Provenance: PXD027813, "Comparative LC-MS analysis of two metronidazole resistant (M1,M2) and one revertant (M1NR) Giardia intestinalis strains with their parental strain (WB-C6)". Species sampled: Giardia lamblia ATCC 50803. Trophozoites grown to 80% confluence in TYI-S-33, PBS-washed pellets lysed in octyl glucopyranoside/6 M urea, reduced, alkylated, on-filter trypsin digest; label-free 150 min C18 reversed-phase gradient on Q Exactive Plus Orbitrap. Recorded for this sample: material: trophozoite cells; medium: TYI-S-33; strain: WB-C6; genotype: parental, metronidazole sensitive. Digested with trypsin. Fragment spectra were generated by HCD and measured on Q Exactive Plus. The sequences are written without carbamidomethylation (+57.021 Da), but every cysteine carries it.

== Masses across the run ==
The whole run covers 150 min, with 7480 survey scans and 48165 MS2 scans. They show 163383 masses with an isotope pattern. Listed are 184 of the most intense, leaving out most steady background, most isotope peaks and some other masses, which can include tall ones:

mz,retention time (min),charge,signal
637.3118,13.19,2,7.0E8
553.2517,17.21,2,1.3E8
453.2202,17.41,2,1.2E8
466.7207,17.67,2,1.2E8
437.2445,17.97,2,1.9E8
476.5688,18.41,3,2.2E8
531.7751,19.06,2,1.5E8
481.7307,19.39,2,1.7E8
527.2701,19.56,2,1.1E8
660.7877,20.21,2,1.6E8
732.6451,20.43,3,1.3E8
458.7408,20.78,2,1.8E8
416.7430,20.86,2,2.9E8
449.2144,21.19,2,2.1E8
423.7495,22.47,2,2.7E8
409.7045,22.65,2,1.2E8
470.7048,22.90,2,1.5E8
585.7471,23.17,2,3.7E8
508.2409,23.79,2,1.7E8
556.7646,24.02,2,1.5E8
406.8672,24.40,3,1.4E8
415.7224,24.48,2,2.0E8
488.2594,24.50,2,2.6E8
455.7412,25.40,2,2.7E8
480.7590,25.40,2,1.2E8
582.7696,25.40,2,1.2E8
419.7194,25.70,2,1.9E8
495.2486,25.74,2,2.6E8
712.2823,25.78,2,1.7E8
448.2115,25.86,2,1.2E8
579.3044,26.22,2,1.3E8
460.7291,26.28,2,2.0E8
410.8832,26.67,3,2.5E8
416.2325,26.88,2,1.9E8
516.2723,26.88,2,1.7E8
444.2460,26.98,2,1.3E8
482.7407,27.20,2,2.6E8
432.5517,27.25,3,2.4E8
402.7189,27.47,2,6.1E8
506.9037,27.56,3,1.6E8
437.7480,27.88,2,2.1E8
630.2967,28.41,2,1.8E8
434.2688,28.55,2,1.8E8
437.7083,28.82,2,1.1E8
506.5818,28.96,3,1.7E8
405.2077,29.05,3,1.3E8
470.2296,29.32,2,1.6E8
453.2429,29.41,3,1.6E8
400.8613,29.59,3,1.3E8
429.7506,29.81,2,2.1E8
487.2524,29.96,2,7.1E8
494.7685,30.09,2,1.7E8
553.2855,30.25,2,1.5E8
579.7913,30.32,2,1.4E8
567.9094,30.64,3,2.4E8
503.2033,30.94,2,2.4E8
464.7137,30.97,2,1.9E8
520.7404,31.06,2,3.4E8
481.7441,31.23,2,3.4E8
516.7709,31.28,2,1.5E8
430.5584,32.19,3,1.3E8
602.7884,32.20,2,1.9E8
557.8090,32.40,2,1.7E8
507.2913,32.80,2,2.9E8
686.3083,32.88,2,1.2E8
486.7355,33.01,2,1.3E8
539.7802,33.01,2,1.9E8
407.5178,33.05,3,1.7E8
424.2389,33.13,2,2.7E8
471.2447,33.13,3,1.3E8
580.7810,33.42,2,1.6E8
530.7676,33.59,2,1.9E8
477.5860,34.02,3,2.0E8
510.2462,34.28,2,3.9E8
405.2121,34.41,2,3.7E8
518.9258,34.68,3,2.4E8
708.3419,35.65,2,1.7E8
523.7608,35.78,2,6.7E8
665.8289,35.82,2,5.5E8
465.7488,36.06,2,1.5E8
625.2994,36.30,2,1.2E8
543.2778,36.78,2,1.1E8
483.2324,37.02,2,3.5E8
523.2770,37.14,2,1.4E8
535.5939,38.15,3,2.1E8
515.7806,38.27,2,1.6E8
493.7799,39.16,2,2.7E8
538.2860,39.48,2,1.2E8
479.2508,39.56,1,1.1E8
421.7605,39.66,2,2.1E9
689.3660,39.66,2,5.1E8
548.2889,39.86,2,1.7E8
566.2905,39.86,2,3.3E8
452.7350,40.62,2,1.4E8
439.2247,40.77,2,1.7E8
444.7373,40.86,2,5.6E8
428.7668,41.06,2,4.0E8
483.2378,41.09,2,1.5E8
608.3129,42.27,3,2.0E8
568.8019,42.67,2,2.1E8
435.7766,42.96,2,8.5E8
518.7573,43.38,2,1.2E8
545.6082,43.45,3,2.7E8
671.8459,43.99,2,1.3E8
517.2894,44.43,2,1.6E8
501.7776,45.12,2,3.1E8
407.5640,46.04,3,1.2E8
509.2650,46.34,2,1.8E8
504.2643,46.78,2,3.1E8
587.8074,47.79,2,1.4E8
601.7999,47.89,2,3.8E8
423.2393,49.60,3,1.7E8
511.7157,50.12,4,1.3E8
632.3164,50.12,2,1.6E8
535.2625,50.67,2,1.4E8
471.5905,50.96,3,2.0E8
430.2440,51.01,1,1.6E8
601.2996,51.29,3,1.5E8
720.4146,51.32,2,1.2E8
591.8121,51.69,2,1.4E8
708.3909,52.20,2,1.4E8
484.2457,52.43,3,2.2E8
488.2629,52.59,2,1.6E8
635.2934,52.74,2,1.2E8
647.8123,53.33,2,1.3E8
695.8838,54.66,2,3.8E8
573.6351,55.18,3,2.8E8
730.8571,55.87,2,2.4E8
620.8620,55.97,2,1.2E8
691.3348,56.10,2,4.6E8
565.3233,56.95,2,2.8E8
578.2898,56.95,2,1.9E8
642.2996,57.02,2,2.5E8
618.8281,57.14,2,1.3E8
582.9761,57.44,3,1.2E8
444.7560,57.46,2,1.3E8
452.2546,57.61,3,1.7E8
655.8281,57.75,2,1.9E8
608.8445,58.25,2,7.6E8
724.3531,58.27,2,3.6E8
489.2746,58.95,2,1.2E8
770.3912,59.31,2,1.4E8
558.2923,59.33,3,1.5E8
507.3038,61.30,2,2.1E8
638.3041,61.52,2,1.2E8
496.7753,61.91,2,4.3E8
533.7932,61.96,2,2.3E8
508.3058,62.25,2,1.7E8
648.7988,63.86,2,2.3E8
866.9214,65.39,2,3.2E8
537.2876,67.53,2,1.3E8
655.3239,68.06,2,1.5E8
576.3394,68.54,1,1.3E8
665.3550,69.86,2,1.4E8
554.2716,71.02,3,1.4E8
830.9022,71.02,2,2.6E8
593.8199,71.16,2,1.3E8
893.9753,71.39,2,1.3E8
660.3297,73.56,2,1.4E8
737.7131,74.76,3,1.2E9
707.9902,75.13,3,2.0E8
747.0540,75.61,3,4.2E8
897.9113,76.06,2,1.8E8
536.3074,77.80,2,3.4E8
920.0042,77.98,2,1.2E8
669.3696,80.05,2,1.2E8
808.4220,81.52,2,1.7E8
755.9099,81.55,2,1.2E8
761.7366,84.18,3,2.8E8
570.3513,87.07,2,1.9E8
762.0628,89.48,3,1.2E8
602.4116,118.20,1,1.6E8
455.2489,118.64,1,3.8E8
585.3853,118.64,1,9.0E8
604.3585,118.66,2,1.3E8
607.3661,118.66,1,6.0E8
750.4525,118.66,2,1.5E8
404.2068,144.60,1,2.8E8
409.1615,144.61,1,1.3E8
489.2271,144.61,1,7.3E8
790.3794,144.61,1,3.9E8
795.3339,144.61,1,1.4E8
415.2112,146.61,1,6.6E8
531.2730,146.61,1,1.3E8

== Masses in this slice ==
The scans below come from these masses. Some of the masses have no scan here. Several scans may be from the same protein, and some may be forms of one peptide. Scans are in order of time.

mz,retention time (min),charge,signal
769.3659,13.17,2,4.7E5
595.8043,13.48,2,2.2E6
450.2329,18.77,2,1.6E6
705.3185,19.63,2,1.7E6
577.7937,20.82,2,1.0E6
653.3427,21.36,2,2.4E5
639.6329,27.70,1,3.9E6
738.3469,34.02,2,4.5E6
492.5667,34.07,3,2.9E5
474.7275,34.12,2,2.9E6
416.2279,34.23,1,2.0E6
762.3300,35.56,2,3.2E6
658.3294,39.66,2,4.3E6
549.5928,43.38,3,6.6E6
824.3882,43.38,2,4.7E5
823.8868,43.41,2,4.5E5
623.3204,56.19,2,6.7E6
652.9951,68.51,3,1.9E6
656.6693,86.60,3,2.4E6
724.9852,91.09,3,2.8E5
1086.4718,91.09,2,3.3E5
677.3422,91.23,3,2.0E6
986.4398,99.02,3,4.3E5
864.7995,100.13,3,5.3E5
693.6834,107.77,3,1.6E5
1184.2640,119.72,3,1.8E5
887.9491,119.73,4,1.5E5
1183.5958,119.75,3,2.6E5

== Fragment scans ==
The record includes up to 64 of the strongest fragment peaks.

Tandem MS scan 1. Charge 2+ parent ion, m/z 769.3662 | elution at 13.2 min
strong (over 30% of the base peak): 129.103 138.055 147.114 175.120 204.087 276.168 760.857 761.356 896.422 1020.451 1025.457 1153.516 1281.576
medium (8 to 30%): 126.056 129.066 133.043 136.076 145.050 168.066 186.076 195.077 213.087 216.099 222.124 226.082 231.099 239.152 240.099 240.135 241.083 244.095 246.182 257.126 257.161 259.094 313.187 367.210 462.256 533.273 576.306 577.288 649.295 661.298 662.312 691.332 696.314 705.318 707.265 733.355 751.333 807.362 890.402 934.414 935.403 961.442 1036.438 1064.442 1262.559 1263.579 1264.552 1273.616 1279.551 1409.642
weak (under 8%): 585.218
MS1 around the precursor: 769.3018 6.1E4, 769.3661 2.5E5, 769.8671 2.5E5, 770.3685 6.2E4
Top hit: KQQQEYAEQETR
Estimated probability: 99%
From: PX domain-containing protein (GL50803_0016595, A8B344)
Fragment assignments: 1281.576 y10, 896.422 y7, 761.356 prec-NH3²⁺ iso1, 1153.516 y9, 760.857 prec-NH3²⁺, 175.120 y1, 1025.457 y8, 276.168 y2, 240.135 b2-NH3, 696.314 y11-H2O²⁺, 733.355 y6, 533.273 y4, 136.076 immonium Y, 1409.642 y11, 662.312 y5, 231.099 int(ET), 257.161 b2, 257.126 int(QQ), 1264.552 y10-NH3, 367.210 b3-H2O, 213.087 int(ET-H2O), 239.152 b2-H2O, 1263.579 y10-H2O, 705.318 y11²⁺, 1262.559 b10

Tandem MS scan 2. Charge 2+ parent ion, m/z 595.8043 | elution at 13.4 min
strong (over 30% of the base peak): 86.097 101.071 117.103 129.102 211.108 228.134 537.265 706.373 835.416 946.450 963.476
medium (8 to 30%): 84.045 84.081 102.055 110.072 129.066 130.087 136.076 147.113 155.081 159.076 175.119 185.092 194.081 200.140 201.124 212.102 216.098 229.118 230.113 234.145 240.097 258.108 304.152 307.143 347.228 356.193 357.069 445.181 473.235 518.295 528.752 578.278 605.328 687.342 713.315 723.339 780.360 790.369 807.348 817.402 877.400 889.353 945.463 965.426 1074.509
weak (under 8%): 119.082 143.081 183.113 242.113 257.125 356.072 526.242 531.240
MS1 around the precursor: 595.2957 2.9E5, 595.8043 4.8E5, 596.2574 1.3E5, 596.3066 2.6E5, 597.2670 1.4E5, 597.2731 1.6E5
Top hit: VQQETSGNLSK
Estimated probability: 99%
From: PX domain-containing protein (GL50803_0016595, A8B344)
Fragment assignments: 228.134 b2, 963.476 y9, 129.102 y1-H2O, 86.097 immonium L/I, 946.450 y9-NH3, 211.108 b2-NH3, 835.416 y8, 706.373 y7, 537.265 y10-H2O²⁺, 101.071 immonium Q, 84.081 immonium K-NH3, 147.113 y1, 605.328 y6, 473.235 y9-H2O²⁺, 234.145 y2, 518.295 y5, 240.097 int(QE-H2O), 1074.509 y10-NH3, 84.045 immonium E-H2O, 945.463 y9-H2O, 130.087 y1-NH3, 200.140 a2, 102.055 immonium E, 201.124 int(LS), 258.108 int(QE), 817.402 y8-H2O, 713.315 b7-NH3, 356.193 b3, 230.113 int(QE-CO), 347.228 y3, 183.113 int(LS-H2O), 257.125 int(QQ)

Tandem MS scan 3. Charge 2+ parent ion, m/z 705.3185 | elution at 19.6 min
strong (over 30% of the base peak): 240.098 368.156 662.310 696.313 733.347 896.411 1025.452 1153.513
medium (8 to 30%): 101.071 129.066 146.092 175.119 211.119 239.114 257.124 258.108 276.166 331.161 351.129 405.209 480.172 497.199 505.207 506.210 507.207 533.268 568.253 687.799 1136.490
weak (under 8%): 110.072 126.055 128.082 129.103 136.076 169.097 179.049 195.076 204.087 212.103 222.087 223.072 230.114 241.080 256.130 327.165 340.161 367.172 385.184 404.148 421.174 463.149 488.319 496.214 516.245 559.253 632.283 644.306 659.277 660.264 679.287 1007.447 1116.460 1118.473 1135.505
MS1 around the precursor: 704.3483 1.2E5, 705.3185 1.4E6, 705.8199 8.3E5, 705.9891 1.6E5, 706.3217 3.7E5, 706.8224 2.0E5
Against scan 1, the neutral mass is about 128.10 Da lighter. Recurring here: that scan's y1, y2, y4, y5, y6, y7, y8 and y9.
Top hit: QQQEYAEQETR
Estimated probability: 99%
From: PX domain-containing protein (GL50803_0016595, A8B344)
Fragment assignments: 696.313 prec-H2O²⁺, 733.347 y6, 896.411 y7, 240.098 b2-NH3, 1153.513 y9, 1025.452 y8, 368.156 b3-NH3, 662.310 y5, 239.114 b2-H2O, 276.166 y2, 497.199 b4-NH3, 258.108 int(QE), 101.071 a1, 533.268 y4, 257.124 b2, 175.119 y1, 1136.490 y9-NH3, 405.209 y3, 568.253 y9-H2O²⁺, 136.076 immonium Y, 496.214 b4-H2O, 1007.447 y8-H2O, 632.283 y10-H2O²⁺, 1135.505 y9-H2O, 660.264 b5-NH3, 659.277 b5-H2O, 516.245 y4-NH3, 421.174 int(QEY), 385.184 b3, 230.114 int(QE-CO), 1116.460 b9-H2O

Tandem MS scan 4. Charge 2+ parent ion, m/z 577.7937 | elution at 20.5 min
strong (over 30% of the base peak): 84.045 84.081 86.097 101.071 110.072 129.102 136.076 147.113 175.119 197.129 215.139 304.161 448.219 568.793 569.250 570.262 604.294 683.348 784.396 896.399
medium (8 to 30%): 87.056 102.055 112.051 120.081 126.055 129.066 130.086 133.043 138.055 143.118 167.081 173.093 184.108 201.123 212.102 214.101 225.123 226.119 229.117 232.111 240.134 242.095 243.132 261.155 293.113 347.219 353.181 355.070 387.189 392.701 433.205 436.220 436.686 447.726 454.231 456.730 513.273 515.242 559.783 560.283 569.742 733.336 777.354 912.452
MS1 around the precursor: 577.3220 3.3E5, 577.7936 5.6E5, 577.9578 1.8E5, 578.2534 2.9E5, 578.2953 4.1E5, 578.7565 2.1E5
Top hit: ELQTLHEER
Estimated probability: 99%
From: PX domain-containing protein (GL50803_0016595, A8B344)
Fragment assignments: 86.097 immonium L/I, 101.071 immonium Q, 570.262 y4, 215.139 a2, 784.396 y6, 84.045 immonium E-H2O, 175.119 y1, 110.072 immonium H, 568.793 prec-H2O²⁺, 448.219 y7-NH3²⁺, 304.161 y2, 683.348 y5, 433.205 y3, 912.452 y7, 102.055 a1, 447.726 y7-H2O²⁺, 353.181 b3-H2O, 225.123 b2-H2O, 392.701 y6²⁺, 454.231 b4-H2O, 513.273 y8²⁺, 243.132 b2, 456.730 y7²⁺

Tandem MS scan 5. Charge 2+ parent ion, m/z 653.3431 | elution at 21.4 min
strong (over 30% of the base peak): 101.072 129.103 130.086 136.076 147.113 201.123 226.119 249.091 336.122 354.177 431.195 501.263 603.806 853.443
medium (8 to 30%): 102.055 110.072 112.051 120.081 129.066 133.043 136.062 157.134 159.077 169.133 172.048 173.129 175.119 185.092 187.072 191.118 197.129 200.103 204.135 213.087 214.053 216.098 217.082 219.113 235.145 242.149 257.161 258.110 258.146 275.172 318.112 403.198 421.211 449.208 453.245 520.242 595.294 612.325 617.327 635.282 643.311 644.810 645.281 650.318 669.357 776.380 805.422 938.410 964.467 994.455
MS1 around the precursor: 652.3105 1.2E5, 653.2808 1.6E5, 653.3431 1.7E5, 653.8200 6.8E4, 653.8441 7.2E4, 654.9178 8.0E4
Top hit: VPQQPSPAPEQK
Estimated probability: 99%
From: PX domain-containing protein (GL50803_0016595, A8B344)
Fragment assignments: 129.103 y1-H2O, 853.443 y8, 147.113 y1, 603.806 y11²⁺, 101.072 immonium Q, 501.263 y4, 354.177 int(PQQ), 130.086 y1-NH3, 453.245 b4, 102.055 immonium E, 258.146 y2-NH3, 197.129 b2, 595.294 y11-NH3²⁺, 169.133 a2, 669.357 y6, 964.467 y9-NH3, 275.172 y2, 257.161 y2-H2O, 805.422 b8

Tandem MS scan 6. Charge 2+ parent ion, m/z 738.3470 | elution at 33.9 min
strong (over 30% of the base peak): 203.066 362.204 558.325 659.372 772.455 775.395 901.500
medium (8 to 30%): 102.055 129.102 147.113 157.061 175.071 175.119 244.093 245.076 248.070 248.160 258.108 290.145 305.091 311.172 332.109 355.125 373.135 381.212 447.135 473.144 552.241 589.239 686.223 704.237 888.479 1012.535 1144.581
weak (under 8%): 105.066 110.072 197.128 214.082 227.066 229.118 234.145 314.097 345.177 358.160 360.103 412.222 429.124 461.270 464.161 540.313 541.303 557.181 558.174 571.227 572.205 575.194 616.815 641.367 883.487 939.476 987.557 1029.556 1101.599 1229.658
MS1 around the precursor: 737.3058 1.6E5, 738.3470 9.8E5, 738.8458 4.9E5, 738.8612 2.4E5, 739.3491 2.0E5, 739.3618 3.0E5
Top hit: SDEDQEITPVNTK
Estimated probability: 99%
From: PX domain-containing protein (GL50803_0016595, A8B344)
Fragment assignments: 558.325 y5, 659.372 y6, 203.066 b2, 772.455 y7, 901.500 y8, 362.204 y3, 332.109 b3, 704.237 b6, 447.135 b4, 129.102 y1-H2O, 175.071 a2, 245.076 int(DE), 373.135 int(EDQ), 244.093 int(DQ), 147.113 y1, 248.160 y2, 102.055 immonium E, 1144.581 y10, 311.172 int(PVN), 686.223 b6-H2O, 1012.535 y9-NH3, 355.125 int(EDQ-H2O), 258.108 int(QE), 227.066 int(DE-H2O), 429.124 b4-H2O, 575.194 b5, 1029.556 y9, 345.177 y3-NH3, 314.097 b3-H2O, 883.487 y8-H2O, 641.367 y6-H2O, 557.181 b5-H2O, 540.313 y5-H2O, 541.303 y5-NH3, 360.103 int(DED), 461.270 y4, 197.128 int(PV)

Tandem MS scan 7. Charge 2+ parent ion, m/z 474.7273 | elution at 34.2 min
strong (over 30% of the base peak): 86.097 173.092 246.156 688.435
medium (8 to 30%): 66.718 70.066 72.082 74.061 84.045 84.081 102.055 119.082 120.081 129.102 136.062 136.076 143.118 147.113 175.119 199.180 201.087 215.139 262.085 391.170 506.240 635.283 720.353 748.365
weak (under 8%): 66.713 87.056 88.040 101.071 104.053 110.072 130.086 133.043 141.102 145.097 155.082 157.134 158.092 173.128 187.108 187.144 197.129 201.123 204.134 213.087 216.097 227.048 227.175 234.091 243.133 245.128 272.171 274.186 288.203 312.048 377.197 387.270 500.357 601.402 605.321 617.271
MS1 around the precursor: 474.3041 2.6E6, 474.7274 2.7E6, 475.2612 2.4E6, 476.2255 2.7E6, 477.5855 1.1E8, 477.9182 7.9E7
Top hit: AELEEMAR
Estimated probability: 99%
From: PX domain-containing protein (GL50803_0016595, A8B344)
Fragment assignments: 86.097 immonium L/I, 246.156 y2, 173.092 a2, 201.087 b2, 175.119 y1, 748.365 y6, 635.283 y5, 506.240 y4, 102.055 immonium E, 84.045 immonium E-H2O, 377.197 y3, 104.053 immonium M, 158.092 y1-NH3, 617.271 y5-H2O

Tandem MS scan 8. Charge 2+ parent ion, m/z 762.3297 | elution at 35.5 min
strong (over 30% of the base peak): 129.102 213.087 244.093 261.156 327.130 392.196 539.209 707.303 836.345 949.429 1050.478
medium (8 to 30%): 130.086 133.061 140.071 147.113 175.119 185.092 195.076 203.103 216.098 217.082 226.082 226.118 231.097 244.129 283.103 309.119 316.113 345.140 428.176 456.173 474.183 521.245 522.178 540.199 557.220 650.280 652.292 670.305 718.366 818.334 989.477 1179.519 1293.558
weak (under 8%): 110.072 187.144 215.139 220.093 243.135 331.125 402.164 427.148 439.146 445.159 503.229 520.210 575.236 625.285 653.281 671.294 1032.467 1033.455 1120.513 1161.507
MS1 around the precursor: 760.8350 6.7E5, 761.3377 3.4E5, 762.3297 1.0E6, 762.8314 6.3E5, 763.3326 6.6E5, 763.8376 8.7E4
Top hit: ETNETLEGEEMNK
Estimated probability: 99%
From: PX domain-containing protein (GL50803_0016595, A8B344)
Fragment assignments: 707.303 y6, 836.345 y7, 949.429 y8, 1050.478 y9, 327.130 b3-H2O, 261.156 y2, 244.093 int(NE), 129.102 y1-H2O, 213.087 b2-H2O, 392.196 y3, 345.140 b3, 818.334 y7-H2O, 456.173 b4-H2O, 557.220 b5-H2O, 147.113 y1, 226.082 int(NE-H2O), 203.103 a2, 216.098 int(TN), 231.097 b2, 1293.558 y11, 1179.519 y10, 244.129 y2-NH3, 316.113 int(EGE), 130.086 y1-NH3, 650.280 y5, 670.305 b6-H2O, 474.183 b4, 503.229 y4-H2O, 215.139 int(TL), 1161.507 y10-H2O, 445.159 int(EGEE), 1032.467 y9-H2O, 575.236 b5, 1033.455 y9-NH3, 187.144 int(TL-CO), 671.294 b6-NH3, 243.135 int(LE)

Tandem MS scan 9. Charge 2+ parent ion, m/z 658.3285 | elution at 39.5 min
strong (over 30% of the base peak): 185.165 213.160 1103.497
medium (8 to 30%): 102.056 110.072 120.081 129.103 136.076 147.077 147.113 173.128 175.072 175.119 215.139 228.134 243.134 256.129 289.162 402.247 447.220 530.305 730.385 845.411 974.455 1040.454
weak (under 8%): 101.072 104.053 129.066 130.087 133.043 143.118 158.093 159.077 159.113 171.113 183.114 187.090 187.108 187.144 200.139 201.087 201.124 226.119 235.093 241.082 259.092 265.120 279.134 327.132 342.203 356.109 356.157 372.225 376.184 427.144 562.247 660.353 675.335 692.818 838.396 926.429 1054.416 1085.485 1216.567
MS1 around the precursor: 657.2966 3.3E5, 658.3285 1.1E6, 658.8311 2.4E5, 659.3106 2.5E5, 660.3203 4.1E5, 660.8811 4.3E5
Top hit: VIEEDAEQLNR
Estimated probability: 99%
From: PX domain-containing protein (GL50803_0016595, A8B344)
Fragment assignments: 185.165 a2, 1103.497 y9, 213.160 b2, 974.455 y8, 845.411 y7, 730.385 y6, 175.119 y1, 530.305 y4, 243.134 int(IE), 289.162 y2, 215.139 int(IE-CO), 228.134 int(LN), 102.056 immonium E, 402.247 y3, 1085.485 y9-H2O, 101.072 immonium Q, 158.093 y1-NH3, 342.203 b3, 241.082 int(EE-H2O), 201.087 int(AE), 259.092 int(EE), 200.139 int(LN-CO)

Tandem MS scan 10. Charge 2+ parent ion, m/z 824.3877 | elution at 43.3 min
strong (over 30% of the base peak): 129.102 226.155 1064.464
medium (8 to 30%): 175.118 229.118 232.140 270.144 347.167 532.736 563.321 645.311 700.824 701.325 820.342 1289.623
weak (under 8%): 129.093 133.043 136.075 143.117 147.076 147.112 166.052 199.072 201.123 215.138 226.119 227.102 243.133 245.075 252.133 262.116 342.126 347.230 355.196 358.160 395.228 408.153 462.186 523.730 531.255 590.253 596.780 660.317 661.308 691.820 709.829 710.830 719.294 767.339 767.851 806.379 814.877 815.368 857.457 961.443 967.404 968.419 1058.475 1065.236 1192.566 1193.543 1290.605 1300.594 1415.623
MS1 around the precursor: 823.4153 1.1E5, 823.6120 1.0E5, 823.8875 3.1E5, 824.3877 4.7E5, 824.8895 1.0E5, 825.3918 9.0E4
Top hit: LDEPKPFTEQDDGR picked at isotope +1
Estimated probability: 99%
From: PX domain-containing protein (GL50803_0016595, A8B344)
Fragment assignments: 1064.464 y9, 226.155 int(PK), 232.140 y2, 645.311 y11²⁺, 700.824 y12-H2O²⁺, 701.325 y12-NH3²⁺, 347.167 y3, 229.118 b2, 532.736 y9²⁺, 1289.623 y11, 175.118 y1, 820.342 y7, 767.339 y13²⁺, 596.780 y10²⁺, 815.368 prec-NH3²⁺, 227.102 int(EP), 814.877 prec-H2O²⁺, 967.404 y8, 1192.566 y10, 1415.623 b12, 201.123 a2, 358.160 b3, 590.253 y5, 709.829 y12²⁺, 245.075 int(DE), 355.196 int(EPK), 462.186 y4, 719.294 y6, 1300.594 b11, 523.730 y9-H2O²⁺, 342.126 int(DEP)

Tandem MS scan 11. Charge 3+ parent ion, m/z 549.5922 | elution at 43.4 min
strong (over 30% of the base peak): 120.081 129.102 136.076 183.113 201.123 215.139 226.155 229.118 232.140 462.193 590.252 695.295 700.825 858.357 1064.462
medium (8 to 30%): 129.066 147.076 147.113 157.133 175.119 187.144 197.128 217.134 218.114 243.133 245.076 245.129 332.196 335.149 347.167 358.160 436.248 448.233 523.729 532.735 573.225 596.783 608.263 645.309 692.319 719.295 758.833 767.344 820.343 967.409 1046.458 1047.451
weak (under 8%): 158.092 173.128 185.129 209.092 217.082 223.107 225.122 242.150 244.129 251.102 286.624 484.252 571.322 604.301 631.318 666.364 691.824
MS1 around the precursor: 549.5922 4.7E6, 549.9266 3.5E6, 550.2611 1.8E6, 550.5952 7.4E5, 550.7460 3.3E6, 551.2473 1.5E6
Top hit: LDEPKPFTEQDDGR
Estimated probability: 99%
From: PX domain-containing protein (GL50803_0016595, A8B344)
Fragment assignments: 1064.462 y9, 229.118 b2, 226.155 int(PK), 201.123 a2, 232.140 y2, 700.825 y12-H2O²⁺, 590.252 y5, 462.193 y4, 120.081 immonium F, 347.167 y3, 532.735 y9²⁺, 645.309 y11²⁺, 767.344 y13²⁺, 175.119 y1, 719.295 y6, 820.343 y7, 573.225 y5-NH3, 596.783 y10²⁺, 245.076 int(DE), 358.160 b3, 758.833 y13-NH3²⁺, 967.409 y8, 1046.458 y9-H2O, 217.134 int(PF-CO), 523.729 y9-H2O²⁺, 245.129 int(PF), 571.322 int(PKPFT), 158.092 y1-NH3, 217.082 int(DE-CO), 286.624 y5-H2O²⁺

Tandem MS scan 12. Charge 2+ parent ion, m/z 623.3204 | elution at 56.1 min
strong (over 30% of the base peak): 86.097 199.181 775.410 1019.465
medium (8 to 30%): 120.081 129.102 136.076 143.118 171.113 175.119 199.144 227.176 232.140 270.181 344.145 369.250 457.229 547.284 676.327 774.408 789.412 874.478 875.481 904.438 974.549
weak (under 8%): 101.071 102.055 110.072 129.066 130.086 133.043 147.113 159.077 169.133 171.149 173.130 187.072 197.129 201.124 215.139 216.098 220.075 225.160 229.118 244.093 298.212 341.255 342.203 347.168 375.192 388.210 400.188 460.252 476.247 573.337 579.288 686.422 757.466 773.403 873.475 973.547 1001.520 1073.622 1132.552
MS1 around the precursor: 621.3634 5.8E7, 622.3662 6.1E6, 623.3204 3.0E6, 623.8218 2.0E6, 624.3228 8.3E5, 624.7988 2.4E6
Top hit: LIDDLEATAER
Estimated probability: 99%
From: PX domain-containing protein (GL50803_0016595, A8B344)
Fragment assignments: 86.097 immonium L/I, 199.181 a2, 1019.465 y9, 676.327 y6, 227.176 b2, 547.284 y5, 175.119 y1, 789.412 y7, 904.438 y8, 344.145 int(IDD), 457.229 b4, 201.124 int(ID-CO), 476.247 y4, 229.118 int(ID), 102.055 immonium E, 342.203 b3, 1132.552 y10

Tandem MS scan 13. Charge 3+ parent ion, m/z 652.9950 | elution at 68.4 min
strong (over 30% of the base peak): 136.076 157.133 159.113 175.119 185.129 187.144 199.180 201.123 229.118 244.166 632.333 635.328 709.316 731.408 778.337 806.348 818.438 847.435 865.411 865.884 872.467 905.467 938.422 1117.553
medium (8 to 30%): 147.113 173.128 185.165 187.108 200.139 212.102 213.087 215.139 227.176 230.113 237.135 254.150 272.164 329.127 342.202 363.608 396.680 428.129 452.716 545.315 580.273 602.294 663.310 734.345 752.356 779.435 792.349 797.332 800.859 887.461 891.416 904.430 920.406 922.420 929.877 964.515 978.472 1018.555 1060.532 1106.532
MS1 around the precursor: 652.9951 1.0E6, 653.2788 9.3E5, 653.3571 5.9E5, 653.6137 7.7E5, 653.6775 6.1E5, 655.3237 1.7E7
Top hit: EHEALETQLSSVSEQLR picked at isotope +1
Estimated probability: 99%
From: PX domain-containing protein (GL50803_0016595, A8B344)
Fragment assignments: 905.467 y8, 632.333 y5, 818.438 y7, 709.316 b6, 938.422 b8, 731.408 y6, 175.119 y1, 1018.555 y9, 580.273 b5, 792.349 b7-H2O, 887.461 y8-H2O, 920.406 b8-H2O, 396.680 b7-H2O²⁺

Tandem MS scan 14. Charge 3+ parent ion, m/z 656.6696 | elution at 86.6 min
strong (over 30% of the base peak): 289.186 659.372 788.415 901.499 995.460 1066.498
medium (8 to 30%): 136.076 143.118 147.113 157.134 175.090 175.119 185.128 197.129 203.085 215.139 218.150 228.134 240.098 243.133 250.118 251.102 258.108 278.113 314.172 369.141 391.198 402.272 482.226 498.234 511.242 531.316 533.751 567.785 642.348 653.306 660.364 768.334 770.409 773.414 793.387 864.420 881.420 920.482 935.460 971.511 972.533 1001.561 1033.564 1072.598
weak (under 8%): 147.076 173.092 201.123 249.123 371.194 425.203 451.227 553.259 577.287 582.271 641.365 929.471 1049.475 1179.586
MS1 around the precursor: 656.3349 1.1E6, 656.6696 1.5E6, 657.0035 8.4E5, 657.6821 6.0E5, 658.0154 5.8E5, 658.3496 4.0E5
Top hit: MALEHADLNALEQELAAK picked at isotope +1
Estimated probability: 99%
From: PX domain-containing protein (GL50803_0016595, A8B344)
Fragment assignments: 788.415 y7, 1066.498 b10, 659.372 y6, 901.499 y8, 995.460 b9, 289.186 y3, 881.420 b8, 768.334 b7, 157.134 int(AL-CO), 185.128 int(AL), 531.316 y5, 218.150 y2, 402.272 y4, 498.234 b9²⁺, 770.409 y7-H2O, 147.113 y1, 203.085 b2, 642.348 y6-NH3, 175.090 a2, 215.139 int(LE-CO), 972.533 y9, 533.751 b10²⁺, 243.133 int(LE), 240.098 int(EQ-H2O), 258.108 int(EQ), 314.172 int(ALE), 228.134 int(LN), 653.306 b6, 371.194 int(LEQ), 201.123 y2-NH3, 451.227 int(ALEH), 582.271 b5, 1179.586 b11, 641.365 y6-H2O, 1049.475 b10-NH3

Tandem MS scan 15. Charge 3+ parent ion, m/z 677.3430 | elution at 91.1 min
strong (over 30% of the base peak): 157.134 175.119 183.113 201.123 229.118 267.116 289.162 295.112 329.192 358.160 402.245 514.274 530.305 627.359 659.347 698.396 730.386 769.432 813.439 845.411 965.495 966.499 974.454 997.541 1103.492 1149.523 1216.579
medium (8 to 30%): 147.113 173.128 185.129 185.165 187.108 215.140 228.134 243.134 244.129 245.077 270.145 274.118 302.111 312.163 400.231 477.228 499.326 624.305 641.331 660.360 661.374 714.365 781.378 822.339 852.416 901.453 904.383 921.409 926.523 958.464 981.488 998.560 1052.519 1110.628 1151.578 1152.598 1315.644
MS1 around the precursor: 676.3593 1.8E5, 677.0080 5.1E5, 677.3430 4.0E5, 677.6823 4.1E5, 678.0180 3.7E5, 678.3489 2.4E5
Top hit: LDELDKVIEEDAEQLNR picked at isotope +1
Estimated probability: 99%
From: PX domain-containing protein (GL50803_0016595, A8B344)
Fragment assignments: 229.118 b2, 201.123 a2, 530.305 y4, 659.347 y5, 730.386 y6, 402.245 y3, 845.411 y7, 974.454 y8, 1103.492 y9, 175.119 y1, 1216.579 y10, 813.439 b7, 289.162 y2, 358.160 b3, 958.464 y16²⁺, 714.365 b6, 926.523 b8, 1315.644 y11, 641.331 y5-H2O

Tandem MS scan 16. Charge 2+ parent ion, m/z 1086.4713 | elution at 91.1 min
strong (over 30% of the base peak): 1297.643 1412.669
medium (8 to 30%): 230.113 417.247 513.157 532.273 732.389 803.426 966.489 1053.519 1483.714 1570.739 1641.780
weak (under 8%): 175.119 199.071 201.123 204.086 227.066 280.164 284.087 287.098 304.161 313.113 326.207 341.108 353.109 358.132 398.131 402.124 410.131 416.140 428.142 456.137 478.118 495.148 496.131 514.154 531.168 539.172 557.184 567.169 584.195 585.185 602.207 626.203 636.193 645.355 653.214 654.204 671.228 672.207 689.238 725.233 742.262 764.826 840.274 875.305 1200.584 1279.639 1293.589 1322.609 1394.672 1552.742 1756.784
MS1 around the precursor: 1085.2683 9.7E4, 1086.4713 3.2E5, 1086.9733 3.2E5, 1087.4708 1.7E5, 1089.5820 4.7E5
Top hit: EDGNDASADPFSYASLDIER
Estimated probability: 99%
From: PX domain-containing protein (GL50803_0016595, A8B344)
Fragment assignments: 1297.643 y11, 1412.669 y12, 513.157 b5-H2O, 1570.739 y14, 1053.519 y9, 1483.714 y13, 803.426 y7, 732.389 y6, 417.247 y3, 966.489 y8, 532.273 y4, 1641.780 y15, 230.113 int(ASA), 584.195 b6-H2O, 175.119 y1, 304.161 y2, 875.305 b9, 1200.584 y10, 602.207 b6, 645.355 y5, 585.185 b6-NH3, 531.168 b5, 287.098 int(DGN), 671.228 b7-H2O, 398.131 b4-H2O, 1279.639 y11-H2O, 402.124 int(DGND), 227.066 b2-H2O, 689.238 b7, 1394.672 y12-H2O, 1756.784 y16, 672.207 b7-NH3, 1552.742 y14-H2O, 416.140 b4, 284.087 b3-H2O, 742.262 b8-H2O, 201.123 int(SL)

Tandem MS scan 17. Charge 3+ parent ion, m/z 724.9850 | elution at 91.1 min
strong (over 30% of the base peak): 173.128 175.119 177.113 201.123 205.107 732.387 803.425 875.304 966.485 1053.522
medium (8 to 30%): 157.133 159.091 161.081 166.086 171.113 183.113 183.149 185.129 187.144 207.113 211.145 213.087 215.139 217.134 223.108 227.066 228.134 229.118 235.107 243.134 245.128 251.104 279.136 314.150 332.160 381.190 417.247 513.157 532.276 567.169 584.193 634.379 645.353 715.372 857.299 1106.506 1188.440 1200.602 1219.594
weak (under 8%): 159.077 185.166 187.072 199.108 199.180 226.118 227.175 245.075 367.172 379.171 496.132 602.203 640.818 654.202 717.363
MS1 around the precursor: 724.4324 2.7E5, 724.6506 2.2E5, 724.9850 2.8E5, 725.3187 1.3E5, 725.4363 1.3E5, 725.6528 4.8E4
Top hit: EDGNDASADPFSYASLDIER picked at isotope +1
Estimated probability: 99%
From: PX domain-containing protein (GL50803_0016595, A8B344)
Fragment assignments: 732.387 y6, 803.425 y7, 1053.522 y9, 201.123 int(SL), 175.119 y1, 875.304 b9, 173.128 int(SL-CO), 966.485 y8, 645.353 y5, 217.134 int(PF-CO), 229.118 int(LD), 532.276 y4, 417.247 y3, 513.157 b5-H2O, 314.150 int(PFS-H2O), 715.372 y6-NH3, 223.108 int(SY-CO), 215.139 int(IE-CO), 1200.602 y10, 857.299 b9-H2O, 235.107 int(FS), 207.113 int(FS-CO), 332.160 int(PFS), 183.113 int(SL-H2O), 584.193 b6-H2O, 1188.440 b12-H2O, 227.066 b2-H2O, 245.128 int(PF), 213.087 int(DP), 243.134 int(IE), 251.104 int(SY), 159.077 int(AS), 187.072 int(DA), 640.818 y11-NH3²⁺, 245.075 b2, 602.203 b6

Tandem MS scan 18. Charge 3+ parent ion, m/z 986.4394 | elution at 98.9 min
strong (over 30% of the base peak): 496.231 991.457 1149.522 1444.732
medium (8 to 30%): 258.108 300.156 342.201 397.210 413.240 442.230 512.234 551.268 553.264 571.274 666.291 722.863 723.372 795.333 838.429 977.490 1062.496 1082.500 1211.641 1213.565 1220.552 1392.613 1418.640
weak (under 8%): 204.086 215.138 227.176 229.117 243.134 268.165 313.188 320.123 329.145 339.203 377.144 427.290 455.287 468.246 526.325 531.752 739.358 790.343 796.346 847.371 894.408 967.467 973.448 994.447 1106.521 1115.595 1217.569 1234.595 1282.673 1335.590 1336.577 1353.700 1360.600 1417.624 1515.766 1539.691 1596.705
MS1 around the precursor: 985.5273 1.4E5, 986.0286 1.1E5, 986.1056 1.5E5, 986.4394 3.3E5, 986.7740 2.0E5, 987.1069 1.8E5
Top hit: ELAQEPAVEDMFGFGDASAPVEDSSTEK picked at isotope +1
Estimated probability: 98%
From: PX domain-containing protein (GL50803_0016595, A8B344)
Fragment assignments: 991.457 y9, 1149.522 y11, 496.231 y9²⁺, 1062.496 y10, 1392.613 y14, 571.274 b5, 795.333 y7, 838.429 b8, 666.291 y6, 1220.552 y12, 551.268 y5, 553.264 b5-H2O, 300.156 int(AVE), 512.234 int(PAVED), 258.108 int(QE), 442.230 b4, 397.210 int(EPAV), 1082.500 b10, 243.134 b2, 1335.590 y13, 329.145 int(AQE), 967.467 b9, 973.448 y9-H2O, 268.165 int(PAV), 1596.705 y16, 790.343 y16-NH3²⁺, 1417.624 b13, 1360.600 b12, 894.408 y8, 377.144 int(GFGD), 215.138 a2, 229.117 int(VE), 739.358 b7, 1539.691 y15, 313.188 int(LAQ), 320.123 int(FGD), 531.752 y10²⁺

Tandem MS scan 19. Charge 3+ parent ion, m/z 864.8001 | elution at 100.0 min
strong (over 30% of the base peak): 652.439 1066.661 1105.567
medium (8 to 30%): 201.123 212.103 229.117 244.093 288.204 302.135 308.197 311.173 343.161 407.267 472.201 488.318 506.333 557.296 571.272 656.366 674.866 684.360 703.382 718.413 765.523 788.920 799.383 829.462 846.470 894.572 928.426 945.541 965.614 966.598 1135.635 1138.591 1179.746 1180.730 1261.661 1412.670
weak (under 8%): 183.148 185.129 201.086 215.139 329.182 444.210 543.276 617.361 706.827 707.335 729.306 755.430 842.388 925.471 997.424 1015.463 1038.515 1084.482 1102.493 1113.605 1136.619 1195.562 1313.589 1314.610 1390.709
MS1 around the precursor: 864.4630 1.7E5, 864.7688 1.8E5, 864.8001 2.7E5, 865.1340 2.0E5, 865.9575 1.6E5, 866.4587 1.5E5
Top hit: VEDQVLDESSPNVITAELPPIVVK picked at isotope +1
Estimated probability: 99%
From: PX domain-containing protein (GL50803_0016595, A8B344)
Fragment assignments: 652.439 y6, 1066.661 y10, 894.572 y8, 765.523 y7, 571.272 b5, 965.614 y9, 212.103 int(PN), 472.201 b4, 656.366 a6, 244.093 int(DQ), 407.267 int(PPIV), 1179.746 y11, 311.173 int(PNV), 201.123 a2, 229.117 b2, 799.383 b7, 302.135 int(TAE), 506.333 int(PPIVV), 684.360 b6, 928.426 b8, 308.197 int(LPP), 1412.670 b13, 343.161 int(DQV), 1084.482 b10-H2O, 543.276 a5, 215.139 int(IT), 201.086 int(AE), 1313.589 b12, 1015.463 b9, 444.210 a4, 1102.493 b10

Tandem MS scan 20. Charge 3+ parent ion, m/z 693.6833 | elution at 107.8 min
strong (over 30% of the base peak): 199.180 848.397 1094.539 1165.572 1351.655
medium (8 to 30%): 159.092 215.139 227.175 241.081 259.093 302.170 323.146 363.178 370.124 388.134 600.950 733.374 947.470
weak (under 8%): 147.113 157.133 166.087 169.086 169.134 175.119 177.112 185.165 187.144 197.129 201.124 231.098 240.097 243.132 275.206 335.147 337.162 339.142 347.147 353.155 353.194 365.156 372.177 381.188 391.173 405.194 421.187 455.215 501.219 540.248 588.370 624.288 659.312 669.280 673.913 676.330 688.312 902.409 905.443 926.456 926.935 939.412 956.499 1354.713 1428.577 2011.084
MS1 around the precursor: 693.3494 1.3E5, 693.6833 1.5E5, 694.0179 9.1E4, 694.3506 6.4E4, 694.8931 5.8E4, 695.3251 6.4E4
Top hit: LIEEEIWAFVDAEEEKK picked at isotope +1
Estimated probability: 99%
From: PX domain-containing protein (GL50803_0016595, A8B344)
Fragment assignments: 199.180 a2, 1165.572 y10, 1094.539 y9, 1351.655 y11, 848.397 y7, 947.470 y8, 227.175 b2, 388.134 int(EEE), 159.092 immonium W, 733.374 y6, 259.093 int(EE), 370.124 int(EEE-H2O), 215.139 int(IE-CO), 241.081 int(EE-H2O), 676.330 y11²⁺, 243.132 int(IE), 372.177 int(IEE), 147.113 y1, 501.219 int(IEEE), 405.194 int(WAF), 275.206 y2, 231.098 int(EE-CO)

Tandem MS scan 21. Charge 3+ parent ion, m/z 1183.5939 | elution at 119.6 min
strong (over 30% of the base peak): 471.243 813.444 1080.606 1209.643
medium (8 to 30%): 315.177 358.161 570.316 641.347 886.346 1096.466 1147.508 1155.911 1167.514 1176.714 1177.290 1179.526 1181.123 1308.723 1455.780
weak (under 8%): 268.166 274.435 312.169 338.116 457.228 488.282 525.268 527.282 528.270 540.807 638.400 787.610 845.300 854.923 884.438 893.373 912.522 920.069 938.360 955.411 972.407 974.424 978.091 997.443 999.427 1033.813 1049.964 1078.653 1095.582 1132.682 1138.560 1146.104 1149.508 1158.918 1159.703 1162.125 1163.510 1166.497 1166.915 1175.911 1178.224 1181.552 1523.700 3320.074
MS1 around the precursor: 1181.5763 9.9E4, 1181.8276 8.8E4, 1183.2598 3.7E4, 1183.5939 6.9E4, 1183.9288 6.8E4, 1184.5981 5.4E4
Top hit: DIELVAQDPLPAEEDTQDIFVEPAVPVEALER picked at isotope +1
Estimated probability: 90%
From: PX domain-containing protein (GL50803_0016595, A8B344)
Fragment assignments: 1080.606 y10, 813.444 y7, 1209.643 y11, 471.243 b4, 1455.780 y13, 570.316 b5, 358.161 b3, 1308.723 y12, 641.347 b6, 912.522 y8, 488.282 y4, 884.438 b8, 540.807 y10²⁺, 268.166 int(PAV)

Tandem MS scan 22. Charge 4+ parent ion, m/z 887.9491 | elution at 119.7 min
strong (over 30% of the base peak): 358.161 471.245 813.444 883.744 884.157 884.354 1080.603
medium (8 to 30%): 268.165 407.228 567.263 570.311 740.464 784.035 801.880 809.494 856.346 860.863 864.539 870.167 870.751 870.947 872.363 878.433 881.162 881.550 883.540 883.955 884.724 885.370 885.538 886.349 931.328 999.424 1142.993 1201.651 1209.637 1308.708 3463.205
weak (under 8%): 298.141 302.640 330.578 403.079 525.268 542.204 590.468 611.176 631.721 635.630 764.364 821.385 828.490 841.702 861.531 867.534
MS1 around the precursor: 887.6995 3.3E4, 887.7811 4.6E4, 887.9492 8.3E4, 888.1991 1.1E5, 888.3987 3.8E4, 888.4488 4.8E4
Top hit: DIELVAQDPLPAEEDTQDIFVEPAVPVEALER picked at isotope +1
Estimated probability: 60%
From: PX domain-containing protein (GL50803_0016595, A8B344), if the peptide is right
Fragment assignments: 813.444 y7, 1080.603 y10, 471.245 b4, 358.161 b3, 1209.637 y11, 268.165 int(PAV), 407.228 y7²⁺, 570.311 b5, 1308.708 y12, 298.141 int(PAE), 542.204 int(PAEED)

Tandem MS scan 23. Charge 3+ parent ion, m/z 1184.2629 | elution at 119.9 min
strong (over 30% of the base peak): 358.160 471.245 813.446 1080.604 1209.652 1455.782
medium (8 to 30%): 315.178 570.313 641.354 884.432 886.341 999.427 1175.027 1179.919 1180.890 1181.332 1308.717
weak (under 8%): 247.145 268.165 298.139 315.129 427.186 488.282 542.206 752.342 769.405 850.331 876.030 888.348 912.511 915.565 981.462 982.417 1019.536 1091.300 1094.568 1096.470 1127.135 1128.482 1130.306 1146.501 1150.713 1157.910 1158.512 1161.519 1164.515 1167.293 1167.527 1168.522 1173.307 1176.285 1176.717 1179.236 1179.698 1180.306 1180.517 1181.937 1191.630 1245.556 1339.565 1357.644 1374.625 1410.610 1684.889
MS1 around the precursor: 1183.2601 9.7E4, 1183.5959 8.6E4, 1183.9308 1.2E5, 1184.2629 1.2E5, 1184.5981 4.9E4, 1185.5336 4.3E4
Top hit: DIELVAQDPLPAEEDTQDIFVEPAVPVEALER picked at isotope +3
Estimated probability: 90%
From: PX domain-containing protein (GL50803_0016595, A8B344)
Fragment assignments: 1080.604 y10, 813.446 y7, 1209.652 y11, 471.245 b4, 1455.782 y13, 358.160 b3, 570.313 b5, 1308.717 y12, 641.354 b6, 884.432 b8, 1094.568 b10, 1191.630 b11, 488.282 y4, 268.165 int(PAV), 247.145 int(FV), 912.511 y8, 769.405 b7, 298.139 int(PAE), 315.129 int(AQD), 542.206 int(PAEED)

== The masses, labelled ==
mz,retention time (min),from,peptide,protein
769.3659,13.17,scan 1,KQQQEYAEQETR,PX domain-containing protein (A8B344)
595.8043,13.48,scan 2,VQQETSGNLSK,PX domain-containing protein (A8B344)
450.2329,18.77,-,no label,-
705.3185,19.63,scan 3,QQQEYAEQETR,PX domain-containing protein (A8B344)
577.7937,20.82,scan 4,ELQTLHEER,PX domain-containing protein (A8B344)
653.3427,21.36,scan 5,VPQQPSPAPEQK,PX domain-containing protein (A8B344)
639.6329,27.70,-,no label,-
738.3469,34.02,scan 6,SDEDQEITPVNTK,PX domain-containing protein (A8B344)
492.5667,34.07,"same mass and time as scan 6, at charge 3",SDEDQEITPVNTK,PX domain-containing protein (A8B344)
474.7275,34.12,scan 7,AELEEMAR,PX domain-containing protein (A8B344)
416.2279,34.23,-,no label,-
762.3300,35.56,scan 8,ETNETLEGEEMNK,PX domain-containing protein (A8B344)
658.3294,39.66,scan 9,VIEEDAEQLNR,PX domain-containing protein (A8B344)
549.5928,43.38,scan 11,LDEPKPFTEQDDGR,PX domain-containing protein (A8B344)
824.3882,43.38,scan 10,LDEPKPFTEQDDGR picked at isotope +1,PX domain-containing protein (A8B344)
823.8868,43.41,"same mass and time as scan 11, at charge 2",LDEPKPFTEQDDGR,PX domain-containing protein (A8B344)
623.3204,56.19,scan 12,LIDDLEATAER,PX domain-containing protein (A8B344)
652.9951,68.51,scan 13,EHEALETQLSSVSEQLR picked at isotope +1,PX domain-containing protein (A8B344)
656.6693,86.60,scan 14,MALEHADLNALEQELAAK picked at isotope +1,PX domain-containing protein (A8B344)
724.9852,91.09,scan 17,EDGNDASADPFSYASLDIER picked at isotope +1,PX domain-containing protein (A8B344)
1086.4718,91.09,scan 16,EDGNDASADPFSYASLDIER,PX domain-containing protein (A8B344)
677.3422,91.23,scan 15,LDELDKVIEEDAEQLNR picked at isotope +1,PX domain-containing protein (A8B344)
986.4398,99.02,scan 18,ELAQEPAVEDMFGFGDASAPVEDSSTEK picked at isotope +1,PX domain-containing protein (A8B344)
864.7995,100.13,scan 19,VEDQVLDESSPNVITAELPPIVVK picked at isotope +1,PX domain-containing protein (A8B344)
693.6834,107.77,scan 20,LIEEEIWAFVDAEEEKK picked at isotope +1,PX domain-containing protein (A8B344)
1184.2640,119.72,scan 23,DIELVAQDPLPAEEDTQDIFVEPAVPVEALER picked at isotope +3,PX domain-containing protein (A8B344)
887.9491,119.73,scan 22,DIELVAQDPLPAEEDTQDIFVEPAVPVEALER picked at isotope +1 (uncertain),"PX domain-containing protein (A8B344), if the peptide is right"
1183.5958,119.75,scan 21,DIELVAQDPLPAEEDTQDIFVEPAVPVEALER picked at isotope +1,PX domain-containing protein (A8B344)

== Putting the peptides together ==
- Scans 1, 2, 3, 4, 5, 6, 7, 8, 9, 10, 11, 12, 13, 14, 15, 16, 17, 18, 19, 20, 21 and 23: 19 peptides of PX domain-containing protein (GL50803_0016595, A8B344). These scans cover residues 86-99, 149-159, 173-189, 495-507, 626-666, 726-761, 791-822, 985-1001, 1053-1064, 1095-1105, 1116-1123, 1171-1179, 1199-1218, 1235-1252 and 1377-1393 of its 1811 residues. Scan 22 may belong here too.